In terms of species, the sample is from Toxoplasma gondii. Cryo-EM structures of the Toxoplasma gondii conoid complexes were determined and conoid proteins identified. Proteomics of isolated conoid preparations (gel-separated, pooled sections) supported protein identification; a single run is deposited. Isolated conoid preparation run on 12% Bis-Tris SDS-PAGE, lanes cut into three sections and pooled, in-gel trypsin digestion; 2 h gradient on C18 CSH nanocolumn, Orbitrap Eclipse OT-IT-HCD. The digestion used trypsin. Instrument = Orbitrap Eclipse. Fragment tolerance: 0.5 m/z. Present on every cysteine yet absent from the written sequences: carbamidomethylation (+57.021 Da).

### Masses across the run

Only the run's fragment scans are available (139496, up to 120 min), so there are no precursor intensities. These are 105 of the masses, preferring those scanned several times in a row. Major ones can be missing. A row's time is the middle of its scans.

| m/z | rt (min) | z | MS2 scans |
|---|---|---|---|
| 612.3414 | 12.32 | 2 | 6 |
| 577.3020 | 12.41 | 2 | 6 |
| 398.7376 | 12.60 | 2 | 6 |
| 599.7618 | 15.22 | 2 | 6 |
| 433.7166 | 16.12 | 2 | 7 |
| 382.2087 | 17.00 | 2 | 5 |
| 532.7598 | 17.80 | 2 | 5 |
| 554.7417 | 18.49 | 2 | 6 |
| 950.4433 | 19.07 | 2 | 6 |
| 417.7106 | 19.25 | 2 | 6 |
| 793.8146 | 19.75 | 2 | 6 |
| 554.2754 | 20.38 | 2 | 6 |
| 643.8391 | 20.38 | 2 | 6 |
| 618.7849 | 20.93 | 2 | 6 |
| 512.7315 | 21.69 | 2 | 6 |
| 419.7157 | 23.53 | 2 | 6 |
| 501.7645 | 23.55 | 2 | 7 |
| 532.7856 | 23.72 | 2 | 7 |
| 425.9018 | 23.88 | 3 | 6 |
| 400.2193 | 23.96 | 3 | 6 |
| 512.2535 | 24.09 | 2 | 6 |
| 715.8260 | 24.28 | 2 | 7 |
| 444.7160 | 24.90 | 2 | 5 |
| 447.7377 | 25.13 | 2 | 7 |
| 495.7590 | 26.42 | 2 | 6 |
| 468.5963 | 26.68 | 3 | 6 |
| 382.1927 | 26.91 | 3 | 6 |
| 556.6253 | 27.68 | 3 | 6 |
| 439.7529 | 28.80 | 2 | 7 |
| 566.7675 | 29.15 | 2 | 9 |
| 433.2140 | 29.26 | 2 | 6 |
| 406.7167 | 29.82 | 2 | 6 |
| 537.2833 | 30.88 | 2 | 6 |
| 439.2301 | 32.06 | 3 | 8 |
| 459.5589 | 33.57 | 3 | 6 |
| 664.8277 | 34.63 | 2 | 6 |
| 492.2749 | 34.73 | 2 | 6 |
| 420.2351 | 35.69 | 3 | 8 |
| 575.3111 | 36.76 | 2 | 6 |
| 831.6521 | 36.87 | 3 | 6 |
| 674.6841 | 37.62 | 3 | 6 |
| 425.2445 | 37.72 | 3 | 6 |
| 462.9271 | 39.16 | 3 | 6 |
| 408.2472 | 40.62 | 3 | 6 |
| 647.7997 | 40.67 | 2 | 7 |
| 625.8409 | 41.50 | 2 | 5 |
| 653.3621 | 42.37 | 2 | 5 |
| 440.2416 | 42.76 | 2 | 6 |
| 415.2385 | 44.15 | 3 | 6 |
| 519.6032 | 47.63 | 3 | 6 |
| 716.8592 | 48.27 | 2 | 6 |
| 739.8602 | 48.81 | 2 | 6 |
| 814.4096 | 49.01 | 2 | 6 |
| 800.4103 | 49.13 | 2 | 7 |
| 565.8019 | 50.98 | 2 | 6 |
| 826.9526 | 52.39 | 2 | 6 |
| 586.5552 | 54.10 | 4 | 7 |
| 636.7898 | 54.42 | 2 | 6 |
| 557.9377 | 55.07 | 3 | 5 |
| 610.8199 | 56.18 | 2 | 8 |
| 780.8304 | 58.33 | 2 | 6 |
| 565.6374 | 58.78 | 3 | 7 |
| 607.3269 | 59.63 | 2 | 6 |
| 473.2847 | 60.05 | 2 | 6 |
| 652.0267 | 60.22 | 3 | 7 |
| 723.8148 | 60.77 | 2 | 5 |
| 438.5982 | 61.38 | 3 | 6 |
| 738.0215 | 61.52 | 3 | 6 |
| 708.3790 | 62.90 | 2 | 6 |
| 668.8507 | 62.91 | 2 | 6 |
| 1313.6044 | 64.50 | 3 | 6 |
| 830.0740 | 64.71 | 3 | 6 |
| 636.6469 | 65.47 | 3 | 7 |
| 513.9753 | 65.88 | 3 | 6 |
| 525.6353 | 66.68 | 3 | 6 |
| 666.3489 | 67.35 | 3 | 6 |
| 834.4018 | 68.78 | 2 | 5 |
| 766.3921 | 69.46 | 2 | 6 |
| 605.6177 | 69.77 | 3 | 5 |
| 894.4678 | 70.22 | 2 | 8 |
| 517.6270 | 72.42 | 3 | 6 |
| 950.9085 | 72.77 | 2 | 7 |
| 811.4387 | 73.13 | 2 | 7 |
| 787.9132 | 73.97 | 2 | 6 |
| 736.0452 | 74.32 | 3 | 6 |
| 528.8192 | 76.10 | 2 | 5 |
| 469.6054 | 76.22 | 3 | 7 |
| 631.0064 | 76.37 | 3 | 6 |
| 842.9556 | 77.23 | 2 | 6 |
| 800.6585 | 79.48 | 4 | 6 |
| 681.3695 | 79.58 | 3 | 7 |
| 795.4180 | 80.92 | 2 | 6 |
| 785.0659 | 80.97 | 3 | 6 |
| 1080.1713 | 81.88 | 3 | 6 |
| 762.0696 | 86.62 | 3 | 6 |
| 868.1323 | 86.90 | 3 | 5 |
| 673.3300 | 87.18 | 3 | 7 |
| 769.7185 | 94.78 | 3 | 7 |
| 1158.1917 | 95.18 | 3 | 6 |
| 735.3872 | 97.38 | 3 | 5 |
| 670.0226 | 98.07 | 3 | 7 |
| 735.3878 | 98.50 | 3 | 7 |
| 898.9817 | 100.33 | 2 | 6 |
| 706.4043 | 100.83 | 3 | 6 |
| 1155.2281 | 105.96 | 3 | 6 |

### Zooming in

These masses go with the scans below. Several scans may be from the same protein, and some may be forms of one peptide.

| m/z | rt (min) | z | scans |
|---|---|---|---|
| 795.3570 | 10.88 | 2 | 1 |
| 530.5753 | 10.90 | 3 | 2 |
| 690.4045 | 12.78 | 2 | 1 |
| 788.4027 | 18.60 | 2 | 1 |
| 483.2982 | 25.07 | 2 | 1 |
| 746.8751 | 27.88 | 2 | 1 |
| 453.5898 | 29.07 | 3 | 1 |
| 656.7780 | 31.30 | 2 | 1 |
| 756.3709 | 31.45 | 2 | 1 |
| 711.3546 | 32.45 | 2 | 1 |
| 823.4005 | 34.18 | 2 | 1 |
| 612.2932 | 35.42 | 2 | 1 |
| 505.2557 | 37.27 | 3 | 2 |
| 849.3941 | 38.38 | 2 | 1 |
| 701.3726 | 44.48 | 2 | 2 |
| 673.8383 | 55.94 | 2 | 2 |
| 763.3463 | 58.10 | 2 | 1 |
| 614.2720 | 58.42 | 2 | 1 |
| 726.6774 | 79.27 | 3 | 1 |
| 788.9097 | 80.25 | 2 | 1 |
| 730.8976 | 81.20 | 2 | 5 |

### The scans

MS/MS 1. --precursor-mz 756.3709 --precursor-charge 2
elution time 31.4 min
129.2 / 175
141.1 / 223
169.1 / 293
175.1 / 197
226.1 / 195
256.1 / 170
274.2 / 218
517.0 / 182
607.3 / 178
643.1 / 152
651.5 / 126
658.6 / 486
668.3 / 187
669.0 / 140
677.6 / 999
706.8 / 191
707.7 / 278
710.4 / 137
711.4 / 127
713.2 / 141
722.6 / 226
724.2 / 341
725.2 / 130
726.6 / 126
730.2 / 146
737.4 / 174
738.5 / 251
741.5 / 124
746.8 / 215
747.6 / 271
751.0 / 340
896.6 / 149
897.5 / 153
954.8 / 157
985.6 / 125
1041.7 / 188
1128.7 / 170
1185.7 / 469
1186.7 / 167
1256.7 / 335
Peptide candidates:
1) SAPAGSSSLFQGTSSK (near certain, 99%)
From: DNA topoisomerase 2 (TGME49_312230, S8ERM4)
Marked peaks: [(607.3, "y(6)"), (954.8, "y(9)"), (1041.7, "y(10)"), (1128.7, "y(11)"), (1185.7, "y(12)"), (1256.7, "y(13)"), (677.6, "y(14)^2"), (713.2, "y(15)^2"), (256.1, "b(3)"), (129.2, "y(1)-H2O"), (737.4, "y(7)-NH3"), (141.1, "b(2)-H2O"), (747.6, "precursor-H2O^2"), (1186.7, "y(12) M+1")]

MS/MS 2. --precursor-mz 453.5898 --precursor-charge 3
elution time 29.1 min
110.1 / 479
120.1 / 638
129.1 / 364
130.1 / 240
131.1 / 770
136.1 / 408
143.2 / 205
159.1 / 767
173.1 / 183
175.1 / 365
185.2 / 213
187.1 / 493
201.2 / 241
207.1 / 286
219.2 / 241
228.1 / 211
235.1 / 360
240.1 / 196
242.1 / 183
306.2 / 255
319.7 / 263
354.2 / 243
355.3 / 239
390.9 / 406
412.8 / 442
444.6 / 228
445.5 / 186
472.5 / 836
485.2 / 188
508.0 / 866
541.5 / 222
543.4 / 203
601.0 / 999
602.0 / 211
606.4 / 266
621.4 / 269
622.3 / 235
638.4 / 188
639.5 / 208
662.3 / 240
Peptide candidates:
1) SASVAYAAPPLRR (near certain, 99%)
From: Uncharacterized protein (TGME49_270975, S8F4P9)
Marked peaks: [(175.1, "y(1)"), (541.5, "y(4)"), (638.4, "y(5)"), (390.9, "y(7)^2"), (472.5, "y(8)^2"), (508.0, "y(9)^2"), (601.0, "y(11)^2"), (159.1, "b(2)"), (621.4, "y(5)-NH3"), (228.1, "b(3)-H2O"), (131.1, "a(2)"), (136.1, "imm Y")]

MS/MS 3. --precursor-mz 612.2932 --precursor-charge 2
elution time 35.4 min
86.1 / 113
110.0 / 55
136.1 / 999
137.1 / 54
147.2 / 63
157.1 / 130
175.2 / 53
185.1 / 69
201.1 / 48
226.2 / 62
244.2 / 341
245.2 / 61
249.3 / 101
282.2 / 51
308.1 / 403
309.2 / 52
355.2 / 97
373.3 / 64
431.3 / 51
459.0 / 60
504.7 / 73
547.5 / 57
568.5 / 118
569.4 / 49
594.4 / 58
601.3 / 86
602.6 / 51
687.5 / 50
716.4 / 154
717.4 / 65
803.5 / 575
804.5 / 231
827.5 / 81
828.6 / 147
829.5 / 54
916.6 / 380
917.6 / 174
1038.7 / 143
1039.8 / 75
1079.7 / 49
Peptide candidates:
1) SGYLSDEVEPK (near certain, 99%)
From: Ribosome-binding factor A (TGME49_298040, S8F8G9)
Marked peaks: [(147.2, "y(1)"), (244.2, "y(2)"), (373.3, "y(3)"), (601.3, "y(5)"), (716.4, "y(6)"), (803.5, "y(7)"), (916.6, "y(8)"), (459.0, "y(8)^2"), (308.1, "b(3)"), (226.2, "y(2)-H2O"), (355.2, "y(3)-H2O"), (86.1, "imm L/I"), (136.1, "imm Y"), (717.4, "y(6) M+1"), (804.5, "y(7) M+1"), (917.6, "y(8) M+1")]

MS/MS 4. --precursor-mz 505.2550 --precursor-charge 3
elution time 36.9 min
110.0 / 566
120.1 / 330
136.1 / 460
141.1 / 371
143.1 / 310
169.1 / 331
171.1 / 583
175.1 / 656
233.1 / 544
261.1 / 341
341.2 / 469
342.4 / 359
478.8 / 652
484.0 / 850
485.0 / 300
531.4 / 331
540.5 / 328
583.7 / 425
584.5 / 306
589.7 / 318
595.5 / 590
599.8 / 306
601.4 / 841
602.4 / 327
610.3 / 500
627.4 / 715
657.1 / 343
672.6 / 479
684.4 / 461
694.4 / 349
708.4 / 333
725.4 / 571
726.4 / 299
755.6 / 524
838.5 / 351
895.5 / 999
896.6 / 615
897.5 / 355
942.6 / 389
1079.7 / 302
Peptide candidates:
1) M[Oxidation]LSPLHAM[Oxidation]PSLER (very likely, 90%)
From: Endoplasmic reticulum oxidoreductin, putative (TGME49_300380, S8G1J8)
Marked peaks: [(175.1, "y(1)"), (601.4, "y(5)"), (478.8, "y(8)^2"), (583.7, "y(10)^2"), (627.4, "y(11)^2"), (261.1, "b(2)"), (120.1, "a(1)"), (233.1, "a(2)"), (110.0, "imm H"), (602.4, "y(5) M+1")]

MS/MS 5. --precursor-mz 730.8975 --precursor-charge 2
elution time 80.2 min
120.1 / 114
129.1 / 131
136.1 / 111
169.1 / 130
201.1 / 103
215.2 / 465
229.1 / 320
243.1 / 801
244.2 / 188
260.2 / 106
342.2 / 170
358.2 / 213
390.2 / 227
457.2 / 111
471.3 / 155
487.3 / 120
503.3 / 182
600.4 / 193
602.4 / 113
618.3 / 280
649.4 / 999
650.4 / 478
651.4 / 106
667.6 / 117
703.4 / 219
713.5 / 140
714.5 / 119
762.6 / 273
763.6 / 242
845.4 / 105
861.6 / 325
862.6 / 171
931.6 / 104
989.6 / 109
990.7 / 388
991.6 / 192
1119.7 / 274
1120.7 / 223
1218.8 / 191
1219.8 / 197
Peptide candidates:
1) LEVEEVIPYELK (near certain, 99%)
From: Ribosome-binding factor A (TGME49_298040, S8F8G9)
Marked peaks: [(260.2, "y(2)"), (649.4, "y(5)"), (762.6, "y(6)"), (861.6, "y(7)"), (990.7, "y(8)"), (1119.7, "y(9)"), (1218.8, "y(10)"), (243.1, "b(2)"), (342.2, "b(3)"), (471.3, "b(4)"), (600.4, "b(5)"), (129.1, "y(1)-H2O"), (215.2, "a(2)"), (136.1, "imm Y"), (650.4, "y(5) M+1"), (862.6, "y(7) M+1"), (991.6, "y(8) M+1"), (1120.7, "y(9) M+1")]

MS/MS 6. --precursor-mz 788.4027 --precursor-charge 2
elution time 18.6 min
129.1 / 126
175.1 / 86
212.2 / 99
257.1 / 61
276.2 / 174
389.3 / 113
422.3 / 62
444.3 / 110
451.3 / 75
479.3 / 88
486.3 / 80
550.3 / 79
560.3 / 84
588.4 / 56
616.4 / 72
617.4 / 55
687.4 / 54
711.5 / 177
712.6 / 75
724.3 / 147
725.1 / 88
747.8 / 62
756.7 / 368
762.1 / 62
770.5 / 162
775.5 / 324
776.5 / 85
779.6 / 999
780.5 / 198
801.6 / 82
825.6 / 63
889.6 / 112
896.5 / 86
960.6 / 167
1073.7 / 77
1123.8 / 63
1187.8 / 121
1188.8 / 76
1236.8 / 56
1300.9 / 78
Peptide candidates:
1) M[Oxidation]KLNLANPQAGM[Oxidation]QK (near certain, 99%)
From: Ribosomal protein RPS6 (TGRH88_009220, A0A7J6KCE7)
Marked peaks: [(422.3, "y(3)"), (479.3, "y(4)"), (550.3, "y(5)"), (775.5, "y(7)"), (889.6, "y(8)"), (960.6, "y(9)"), (1073.7, "y(10)"), (1187.8, "y(11)"), (1300.9, "y(12)"), (276.2, "b(2)"), (389.3, "b(3)"), (616.4, "b(5)"), (687.4, "b(6)"), (801.6, "b(7)"), (129.1, "y(1)-H2O"), (257.1, "y(2)-H2O"), (486.3, "b(4)-NH3"), (588.4, "a(5)"), (779.6, "precursor-H2O^2"), (776.5, "y(7) M+1"), (1188.8, "y(11) M+1")]

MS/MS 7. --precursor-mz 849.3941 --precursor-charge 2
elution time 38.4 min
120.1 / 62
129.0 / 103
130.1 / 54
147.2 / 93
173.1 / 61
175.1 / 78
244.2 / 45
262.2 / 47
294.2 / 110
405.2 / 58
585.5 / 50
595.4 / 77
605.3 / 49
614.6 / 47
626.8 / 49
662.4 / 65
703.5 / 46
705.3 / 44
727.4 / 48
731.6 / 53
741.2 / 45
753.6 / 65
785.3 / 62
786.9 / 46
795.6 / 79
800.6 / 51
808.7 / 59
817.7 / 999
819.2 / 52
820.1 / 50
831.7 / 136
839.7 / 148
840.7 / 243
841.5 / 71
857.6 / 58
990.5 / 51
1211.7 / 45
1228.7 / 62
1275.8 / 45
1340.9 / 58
Peptide candidates:
1) RM[Oxidation]GAEVAGDSIGDEFK (very likely, 90%)
From: Ribosomal protein RPS6 (TGRH88_009220, A0A7J6KCE7)
Marked peaks: [(147.2, "y(1)"), (294.2, "y(2)"), (595.4, "y(5)"), (795.6, "y(7)"), (731.6, "b(7)"), (990.5, "b(10)"), (1275.8, "b(13)"), (405.2, "y(3)-H2O"), (703.5, "a(7)"), (129.0, "a(1) or y(1)-H2O"), (840.7, "precursor-H2O^2"), (120.1, "imm F")]

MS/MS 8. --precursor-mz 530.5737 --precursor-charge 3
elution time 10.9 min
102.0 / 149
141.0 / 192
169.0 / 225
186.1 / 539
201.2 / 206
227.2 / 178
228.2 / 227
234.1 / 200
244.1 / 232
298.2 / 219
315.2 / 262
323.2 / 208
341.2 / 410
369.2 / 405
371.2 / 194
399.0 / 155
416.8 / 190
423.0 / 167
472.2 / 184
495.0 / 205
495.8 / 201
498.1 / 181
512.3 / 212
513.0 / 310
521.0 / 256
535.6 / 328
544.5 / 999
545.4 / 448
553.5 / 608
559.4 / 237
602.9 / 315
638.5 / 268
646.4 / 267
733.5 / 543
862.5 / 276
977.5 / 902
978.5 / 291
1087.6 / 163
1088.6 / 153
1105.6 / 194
Peptide candidates:
1) ANEAVQDESSSTHSK (near certain, 99%)
From: Ribosome-binding factor A (TGME49_298040, S8F8G9)
Marked peaks: [(234.1, "y(2)"), (472.2, "y(4)"), (559.4, "y(5)"), (646.4, "y(6)"), (733.5, "y(7)"), (862.5, "y(8)"), (977.5, "y(9)"), (1105.6, "y(10)"), (553.5, "y(10)^2"), (602.9, "y(11)^2"), (638.5, "y(12)^2"), (186.1, "b(2)"), (315.2, "b(3)"), (423.0, "y(8)-H2O^2"), (1087.6, "y(10)-H2O"), (544.5, "y(10)-H2O^2"), (298.2, "b(3)-NH3"), (369.2, "b(4)-NH3 or y(10)^3"), (978.5, "y(9) M+1")]

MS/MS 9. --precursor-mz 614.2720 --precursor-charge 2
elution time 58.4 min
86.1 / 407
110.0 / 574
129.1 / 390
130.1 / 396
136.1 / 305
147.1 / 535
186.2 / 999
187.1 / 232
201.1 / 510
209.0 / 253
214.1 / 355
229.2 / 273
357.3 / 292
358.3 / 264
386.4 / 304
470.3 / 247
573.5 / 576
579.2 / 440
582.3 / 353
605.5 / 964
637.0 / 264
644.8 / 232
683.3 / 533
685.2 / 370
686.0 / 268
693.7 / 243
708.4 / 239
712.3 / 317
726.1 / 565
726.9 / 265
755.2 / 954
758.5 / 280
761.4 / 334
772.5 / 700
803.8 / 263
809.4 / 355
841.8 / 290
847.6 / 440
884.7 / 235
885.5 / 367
Peptide candidates: unknown

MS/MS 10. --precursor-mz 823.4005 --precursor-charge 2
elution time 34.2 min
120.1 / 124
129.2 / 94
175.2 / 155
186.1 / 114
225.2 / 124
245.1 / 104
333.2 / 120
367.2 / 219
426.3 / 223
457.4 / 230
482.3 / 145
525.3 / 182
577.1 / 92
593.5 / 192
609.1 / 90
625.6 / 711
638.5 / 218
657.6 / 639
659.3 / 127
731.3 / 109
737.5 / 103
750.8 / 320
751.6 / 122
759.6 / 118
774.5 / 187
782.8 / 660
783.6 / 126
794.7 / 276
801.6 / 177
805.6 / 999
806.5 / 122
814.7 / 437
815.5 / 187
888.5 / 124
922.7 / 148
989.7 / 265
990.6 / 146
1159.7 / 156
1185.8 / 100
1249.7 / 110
Peptide candidates:
1) QGFPM[Oxidation]M[Oxidation]QGVLVNHR (near certain, 99%)
From: Ribosomal protein RPS6 (TGRH88_009220, A0A7J6KCE7)
Marked peaks: [(175.2, "y(1)"), (426.3, "y(3)"), (525.3, "y(4)"), (638.5, "y(5)"), (737.5, "y(6)"), (794.7, "y(7)"), (922.7, "y(8)"), (609.1, "y(10)^2"), (657.6, "y(11)^2"), (731.3, "y(12)^2"), (759.6, "y(13)^2"), (186.1, "b(2)"), (333.2, "b(3)"), (577.1, "b(5)"), (814.7, "precursor-H2O^2"), (120.1, "imm F")]

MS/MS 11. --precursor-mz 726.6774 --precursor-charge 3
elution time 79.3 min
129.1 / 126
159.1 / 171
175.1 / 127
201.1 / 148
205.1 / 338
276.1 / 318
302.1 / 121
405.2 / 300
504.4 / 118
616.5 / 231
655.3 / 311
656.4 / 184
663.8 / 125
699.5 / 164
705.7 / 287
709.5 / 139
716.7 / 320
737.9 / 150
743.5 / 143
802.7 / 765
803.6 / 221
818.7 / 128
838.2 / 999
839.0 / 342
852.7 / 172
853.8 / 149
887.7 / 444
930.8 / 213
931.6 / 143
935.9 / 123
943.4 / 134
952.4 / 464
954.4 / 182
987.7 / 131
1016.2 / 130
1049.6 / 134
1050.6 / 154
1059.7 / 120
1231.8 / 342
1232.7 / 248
Peptide candidates:
1) M[Oxidation]GAEVAGDSIGDEFKGYIFR (near certain, 99%)
From: Ribosomal protein RPS6 (TGRH88_009220, A0A7J6KCE7)
Marked peaks: [(175.1, "y(1)"), (655.3, "y(5)"), (1059.7, "y(8)"), (1231.8, "y(10)"), (616.5, "y(10)^2"), (716.7, "y(12)^2"), (802.7, "y(14)^2"), (838.2, "y(15)^2"), (887.7, "y(16)^2"), (952.4, "y(17)^2"), (987.7, "y(18)^2"), (1016.2, "y(19)^2"), (205.1, "b(2)"), (276.1, "b(3)"), (405.2, "b(4)"), (1232.7, "y(10) M+1")]

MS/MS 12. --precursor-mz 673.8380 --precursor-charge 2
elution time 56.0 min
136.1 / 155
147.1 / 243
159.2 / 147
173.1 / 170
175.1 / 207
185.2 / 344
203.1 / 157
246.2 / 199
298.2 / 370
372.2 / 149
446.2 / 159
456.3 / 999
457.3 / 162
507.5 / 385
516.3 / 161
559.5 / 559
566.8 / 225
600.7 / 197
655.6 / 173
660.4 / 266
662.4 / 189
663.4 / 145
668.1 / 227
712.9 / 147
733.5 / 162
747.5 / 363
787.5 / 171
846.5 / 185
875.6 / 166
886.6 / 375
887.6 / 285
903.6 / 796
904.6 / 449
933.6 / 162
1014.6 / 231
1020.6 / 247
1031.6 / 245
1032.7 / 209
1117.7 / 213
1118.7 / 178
Peptide candidates:
1) GATPSWSGIVSER (very likely, 90%)
From: Uncharacterized protein (TGME49_270975, S8F4P9)
Marked peaks: [(175.1, "y(1)"), (660.4, "y(6)"), (747.5, "y(7)"), (933.6, "y(8)"), (1020.6, "y(9)"), (1117.7, "y(10)"), (559.5, "y(10)^2"), (159.2, "imm W"), (1118.7, "y(10) M+1")]

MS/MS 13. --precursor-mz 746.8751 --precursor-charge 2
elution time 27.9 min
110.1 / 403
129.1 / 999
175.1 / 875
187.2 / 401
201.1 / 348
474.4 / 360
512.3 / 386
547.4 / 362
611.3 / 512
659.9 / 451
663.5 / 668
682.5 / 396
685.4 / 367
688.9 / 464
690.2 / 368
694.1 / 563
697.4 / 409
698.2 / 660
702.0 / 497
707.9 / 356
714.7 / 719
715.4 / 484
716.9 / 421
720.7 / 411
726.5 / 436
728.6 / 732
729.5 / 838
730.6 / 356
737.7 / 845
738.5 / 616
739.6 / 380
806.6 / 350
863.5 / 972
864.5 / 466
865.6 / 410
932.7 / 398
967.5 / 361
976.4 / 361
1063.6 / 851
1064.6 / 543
Peptide candidates: no peptide assigned

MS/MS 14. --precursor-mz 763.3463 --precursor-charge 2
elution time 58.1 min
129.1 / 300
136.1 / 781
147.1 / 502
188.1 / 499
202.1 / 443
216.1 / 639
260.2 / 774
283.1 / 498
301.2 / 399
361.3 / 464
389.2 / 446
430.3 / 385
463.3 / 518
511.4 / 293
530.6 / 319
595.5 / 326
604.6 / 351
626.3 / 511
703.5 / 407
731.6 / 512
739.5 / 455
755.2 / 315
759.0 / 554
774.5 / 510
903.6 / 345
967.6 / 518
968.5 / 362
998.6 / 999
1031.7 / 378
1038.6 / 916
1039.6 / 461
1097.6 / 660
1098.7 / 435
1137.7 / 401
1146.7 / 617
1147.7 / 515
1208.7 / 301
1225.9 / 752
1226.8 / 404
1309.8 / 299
Peptide candidates:
1) MGAEVAGDSIGDEFK (near certain, 99%)
From: Ribosomal protein RPS6 (TGRH88_009220, A0A7J6KCE7)
Marked peaks: [(147.1, "y(1)"), (595.5, "y(5)"), (967.6, "y(9)"), (1038.6, "y(10)"), (1137.7, "y(11)"), (260.2, "b(3)"), (389.2, "b(4)"), (129.1, "y(1)-H2O"), (968.5, "y(9) M+1"), (1039.6, "y(10) M+1")]

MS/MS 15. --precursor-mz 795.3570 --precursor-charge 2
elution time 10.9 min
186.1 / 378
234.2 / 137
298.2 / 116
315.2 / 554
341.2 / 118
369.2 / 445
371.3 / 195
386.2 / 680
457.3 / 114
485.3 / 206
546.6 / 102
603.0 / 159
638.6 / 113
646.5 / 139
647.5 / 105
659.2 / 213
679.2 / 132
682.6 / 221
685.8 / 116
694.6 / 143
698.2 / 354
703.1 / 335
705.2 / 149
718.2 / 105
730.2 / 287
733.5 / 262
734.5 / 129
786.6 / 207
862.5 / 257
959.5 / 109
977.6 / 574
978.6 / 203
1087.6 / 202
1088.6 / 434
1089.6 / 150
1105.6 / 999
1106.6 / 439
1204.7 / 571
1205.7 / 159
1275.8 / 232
Same neutral mass as scan 8, in a different charge state and at about the same time. Shared peaks include that scan's y(2), y(6), y(7), y(8), y(9), y(10), y(11)^2 and y(12)^2.
Peptide candidates:
1) ANEAVQDESSSTHSK (near certain, 99%)
From: Ribosome-binding factor A (TGME49_298040, S8F8G9)
Marked peaks: [(234.2, "y(2)"), (371.3, "y(3)"), (646.5, "y(6)"), (733.5, "y(7)"), (862.5, "y(8)"), (977.6, "y(9)"), (1105.6, "y(10)"), (1204.7, "y(11)"), (603.0, "y(11)^2"), (1275.8, "y(12)"), (638.6, "y(12)^2"), (703.1, "y(13)^2"), (186.1, "b(2)"), (315.2, "b(3)"), (386.2, "b(4)"), (485.3, "b(5)"), (959.5, "y(9)-H2O"), (1087.6, "y(10)-H2O"), (298.2, "b(3)-NH3"), (369.2, "b(4)-NH3"), (457.3, "a(5)"), (786.6, "precursor-H2O^2"), (734.5, "y(7) M+1"), (978.6, "y(9) M+1"), (1106.6, "y(10) M+1"), (1205.7, "y(11) M+1")]

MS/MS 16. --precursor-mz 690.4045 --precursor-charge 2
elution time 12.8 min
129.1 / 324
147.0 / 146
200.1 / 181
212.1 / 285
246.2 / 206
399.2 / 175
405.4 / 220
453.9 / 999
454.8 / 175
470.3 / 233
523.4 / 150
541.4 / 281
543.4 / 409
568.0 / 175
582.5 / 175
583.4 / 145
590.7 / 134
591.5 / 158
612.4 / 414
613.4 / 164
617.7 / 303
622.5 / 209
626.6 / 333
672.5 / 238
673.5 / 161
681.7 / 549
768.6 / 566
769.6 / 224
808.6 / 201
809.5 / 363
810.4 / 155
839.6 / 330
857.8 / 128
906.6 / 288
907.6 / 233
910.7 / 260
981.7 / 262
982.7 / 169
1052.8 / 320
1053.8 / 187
Peptide candidates:
1) KAQAAAAPKPAEVK (near certain, 99%)
From: Ribosomal protein RPS6 (TGRH88_009220, A0A7J6KCE7)
Marked peaks: [(246.2, "y(2)"), (543.4, "y(5)"), (768.6, "y(7)"), (839.6, "y(8)"), (910.7, "y(9)"), (981.7, "y(10)"), (1052.8, "y(11)"), (626.6, "y(13)^2"), (200.1, "b(2)"), (399.2, "b(4)"), (470.3, "b(5)"), (541.4, "b(6)"), (612.4, "b(7)"), (568.0, "b(12)^2"), (523.4, "b(6)-H2O"), (906.6, "a(10)"), (681.7, "precursor-H2O^2"), (613.4, "b(7) M+1"), (769.6, "y(7) M+1"), (982.7, "y(10) M+1"), (1053.8, "y(11) M+1")]

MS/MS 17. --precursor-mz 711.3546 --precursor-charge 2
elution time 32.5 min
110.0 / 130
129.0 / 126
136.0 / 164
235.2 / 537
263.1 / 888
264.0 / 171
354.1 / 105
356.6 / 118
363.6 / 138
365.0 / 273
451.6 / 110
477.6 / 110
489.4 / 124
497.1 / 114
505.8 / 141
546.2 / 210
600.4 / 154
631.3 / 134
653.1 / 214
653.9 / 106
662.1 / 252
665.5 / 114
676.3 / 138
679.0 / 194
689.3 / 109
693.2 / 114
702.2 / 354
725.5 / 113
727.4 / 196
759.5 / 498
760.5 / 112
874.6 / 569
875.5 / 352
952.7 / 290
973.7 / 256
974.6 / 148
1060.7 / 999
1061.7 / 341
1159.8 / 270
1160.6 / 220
Peptide candidates:
1) VYVSVDGAEQAQR (near certain, 99%)
From: Ribosome-binding factor A (TGME49_298040, S8F8G9)
Marked peaks: [(631.3, "y(5)"), (759.5, "y(7)"), (874.6, "y(8)"), (973.7, "y(9)"), (1060.7, "y(10)"), (1159.8, "y(11)"), (662.1, "y(12)^2"), (263.1, "b(2)"), (653.1, "y(12)-H2O^2"), (235.2, "a(2)"), (136.0, "imm Y"), (760.5, "y(7) M+1"), (875.5, "y(8) M+1"), (974.6, "y(9) M+1"), (1061.7, "y(10) M+1"), (1160.6, "y(11) M+1")]

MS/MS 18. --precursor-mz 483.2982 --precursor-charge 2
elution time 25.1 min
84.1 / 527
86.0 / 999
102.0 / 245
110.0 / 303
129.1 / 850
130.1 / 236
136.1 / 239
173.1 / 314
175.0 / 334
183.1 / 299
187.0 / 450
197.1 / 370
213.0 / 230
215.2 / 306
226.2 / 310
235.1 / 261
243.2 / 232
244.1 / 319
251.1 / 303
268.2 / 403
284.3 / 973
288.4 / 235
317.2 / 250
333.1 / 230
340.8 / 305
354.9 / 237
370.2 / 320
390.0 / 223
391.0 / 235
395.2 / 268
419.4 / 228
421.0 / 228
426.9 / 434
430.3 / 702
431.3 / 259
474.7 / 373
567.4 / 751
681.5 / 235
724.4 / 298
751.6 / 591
Peptide candidates:
1) LTALHIAAR (near certain, 99%)
From: Endoplasmic reticulum oxidoreductin, putative (TGME49_300380, S8G1J8)
Marked peaks: [(175.0, "y(1)"), (317.2, "y(3)"), (430.3, "y(4)"), (567.4, "y(5)"), (284.3, "y(5)^2"), (340.8, "y(6)^2"), (751.6, "y(7)"), (426.9, "y(8)^2"), (215.2, "b(2)"), (197.1, "b(2)-H2O"), (268.2, "b(3)-H2O"), (110.0, "imm H"), (431.3, "y(4) M+1")]

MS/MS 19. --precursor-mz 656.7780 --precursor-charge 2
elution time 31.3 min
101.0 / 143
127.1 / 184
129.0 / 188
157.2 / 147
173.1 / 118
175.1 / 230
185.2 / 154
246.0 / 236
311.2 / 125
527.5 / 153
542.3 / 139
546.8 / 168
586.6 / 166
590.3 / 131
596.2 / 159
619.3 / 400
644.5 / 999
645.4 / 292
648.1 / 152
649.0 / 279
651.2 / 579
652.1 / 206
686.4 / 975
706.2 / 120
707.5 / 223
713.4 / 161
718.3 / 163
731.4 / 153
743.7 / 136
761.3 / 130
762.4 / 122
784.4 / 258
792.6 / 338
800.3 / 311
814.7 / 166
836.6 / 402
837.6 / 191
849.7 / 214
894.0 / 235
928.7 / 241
Peptide candidates:
1) EFTVECADGER (very likely, 90%)
From: DNA topoisomerase 2 (TGME49_312230, S8ERM4)
Marked peaks: [(175.1, "y(1)"), (707.5, "y(6)"), (836.6, "y(7)"), (157.2, "y(1)-H2O"), (648.1, "precursor-H2O^2")]

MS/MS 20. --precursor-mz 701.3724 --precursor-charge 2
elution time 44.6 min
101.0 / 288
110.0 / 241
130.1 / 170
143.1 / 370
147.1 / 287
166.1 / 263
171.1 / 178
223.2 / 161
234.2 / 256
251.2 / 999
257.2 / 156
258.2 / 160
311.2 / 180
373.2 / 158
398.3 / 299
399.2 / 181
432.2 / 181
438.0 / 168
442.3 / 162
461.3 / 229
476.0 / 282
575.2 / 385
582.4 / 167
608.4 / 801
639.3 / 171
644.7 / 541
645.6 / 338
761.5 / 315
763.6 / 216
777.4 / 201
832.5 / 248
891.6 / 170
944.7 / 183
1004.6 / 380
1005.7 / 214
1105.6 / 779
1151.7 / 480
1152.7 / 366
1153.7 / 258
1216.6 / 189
Peptide candidates:
1) LHFLQTTEGIDK (near certain, 99%)
From: Endoplasmic reticulum oxidoreductin, putative (TGME49_300380, S8G1J8)
Marked peaks: [(147.1, "y(1)"), (432.2, "y(4)"), (763.6, "y(7)"), (891.6, "y(8)"), (1004.6, "y(9)"), (1151.7, "y(10)"), (644.7, "y(11)^2"), (251.2, "b(2)"), (398.3, "b(3)"), (130.1, "y(1)-NH3"), (234.2, "b(2)-NH3"), (223.2, "a(2)"), (110.0, "imm H"), (1005.7, "y(9) M+1"), (1152.7, "y(10) M+1")]

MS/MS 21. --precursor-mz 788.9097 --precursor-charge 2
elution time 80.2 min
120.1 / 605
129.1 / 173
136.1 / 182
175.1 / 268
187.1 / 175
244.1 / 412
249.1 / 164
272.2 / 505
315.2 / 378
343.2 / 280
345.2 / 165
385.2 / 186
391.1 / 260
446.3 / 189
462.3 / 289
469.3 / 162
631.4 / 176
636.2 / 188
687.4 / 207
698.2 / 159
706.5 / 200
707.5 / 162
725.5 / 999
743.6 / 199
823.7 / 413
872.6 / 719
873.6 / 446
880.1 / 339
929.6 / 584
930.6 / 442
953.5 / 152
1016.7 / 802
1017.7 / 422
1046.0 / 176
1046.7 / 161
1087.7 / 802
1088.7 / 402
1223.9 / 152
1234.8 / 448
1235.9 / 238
Peptide candidates:
1) GADVFASGPGSFVIPR (near certain, 99%)
From: Ribosome-binding factor A (TGME49_298040, S8F8G9)
Marked peaks: [(175.1, "y(1)"), (272.2, "y(2)"), (385.2, "y(3)"), (631.4, "y(5)"), (872.6, "y(8)"), (929.6, "y(9)"), (1016.7, "y(10)"), (1087.7, "y(11)"), (1234.8, "y(12)"), (129.1, "b(2)"), (244.1, "b(3)"), (343.2, "b(4)"), (687.4, "b(8)-H2O"), (462.3, "a(5)"), (120.1, "imm F"), (873.6, "y(8) M+1"), (930.6, "y(9) M+1"), (1017.7, "y(10) M+1"), (1088.7, "y(11) M+1"), (1235.9, "y(12) M+1")]

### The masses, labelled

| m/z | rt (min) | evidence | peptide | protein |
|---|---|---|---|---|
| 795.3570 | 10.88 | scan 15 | ANEAVQDESSSTHSK | Ribosome-binding factor A (S8F8G9) |
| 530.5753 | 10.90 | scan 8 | ANEAVQDESSSTHSK | Ribosome-binding factor A (S8F8G9) |
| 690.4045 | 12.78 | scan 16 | KAQAAAAPKPAEVK | Ribosomal protein RPS6 (A0A7J6KCE7) |
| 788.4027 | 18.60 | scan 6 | M[Oxidation]KLNLANPQAGM[Oxidation]QK | Ribosomal protein RPS6 (A0A7J6KCE7) |
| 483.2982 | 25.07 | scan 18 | LTALHIAAR | Endoplasmic reticulum oxidoreductin, putative (S8G1J8) |
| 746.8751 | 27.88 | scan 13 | unknown | - |
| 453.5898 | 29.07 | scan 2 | SASVAYAAPPLRR | Uncharacterized protein (S8F4P9) |
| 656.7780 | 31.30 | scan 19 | EFTVECADGER | DNA topoisomerase 2 (S8ERM4) |
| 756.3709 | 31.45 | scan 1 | SAPAGSSSLFQGTSSK | DNA topoisomerase 2 (S8ERM4) |
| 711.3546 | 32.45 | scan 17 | VYVSVDGAEQAQR | Ribosome-binding factor A (S8F8G9) |
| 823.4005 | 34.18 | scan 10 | QGFPM[Oxidation]M[Oxidation]QGVLVNHR | Ribosomal protein RPS6 (A0A7J6KCE7) |
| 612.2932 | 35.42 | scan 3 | SGYLSDEVEPK | Ribosome-binding factor A (S8F8G9) |
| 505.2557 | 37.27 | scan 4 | M[Oxidation]LSPLHAM[Oxidation]PSLER | Endoplasmic reticulum oxidoreductin, putative (S8G1J8) |
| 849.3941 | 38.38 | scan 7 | RM[Oxidation]GAEVAGDSIGDEFK | Ribosomal protein RPS6 (A0A7J6KCE7) |
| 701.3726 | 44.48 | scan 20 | LHFLQTTEGIDK | Endoplasmic reticulum oxidoreductin, putative (S8G1J8) |
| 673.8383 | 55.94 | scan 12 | GATPSWSGIVSER | Uncharacterized protein (S8F4P9) |
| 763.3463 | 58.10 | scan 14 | MGAEVAGDSIGDEFK | Ribosomal protein RPS6 (A0A7J6KCE7) |
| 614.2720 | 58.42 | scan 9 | unknown | - |
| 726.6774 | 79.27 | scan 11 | M[Oxidation]GAEVAGDSIGDEFKGYIFR | Ribosomal protein RPS6 (A0A7J6KCE7) |
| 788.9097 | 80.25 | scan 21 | GADVFASGPGSFVIPR | Ribosome-binding factor A (S8F8G9) |
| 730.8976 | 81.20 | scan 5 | LEVEEVIPYELK | Ribosome-binding factor A (S8F8G9) |

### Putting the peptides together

- Scans 1 and 19: 2 peptides of DNA topoisomerase 2 (TGME49_312230, S8ERM4). These scans cover residues 197-207 and 1353-1368 of its 1657 residues.
- Scans 2 and 12: 2 peptides of Uncharacterized protein (TGME49_270975, S8F4P9). These scans cover residues 67-79 and 526-538 of its 673 residues.
- Scans 3, 5, 8, 15, 17 and 21: 5 peptides of Ribosome-binding factor A (TGME49_298040, S8F8G9). These scans cover residues 228-243, 315-325, 424-436, 486-497 and 505-519 of its 521 residues.
- Scans 4, 18 and 20: 3 peptides of Endoplasmic reticulum oxidoreductin, putative (TGME49_300380, S8G1J8). These scans cover residues 461-472 and 490-511 of its 587 residues.
- Scans 6, 7, 10, 11, 14 and 16: 6 peptides of Ribosomal protein RPS6 (TGRH88_009220, A0A7J6KCE7). These scans cover residues 59-72, 89-109, 117-130 and 287-300 of its 314 residues.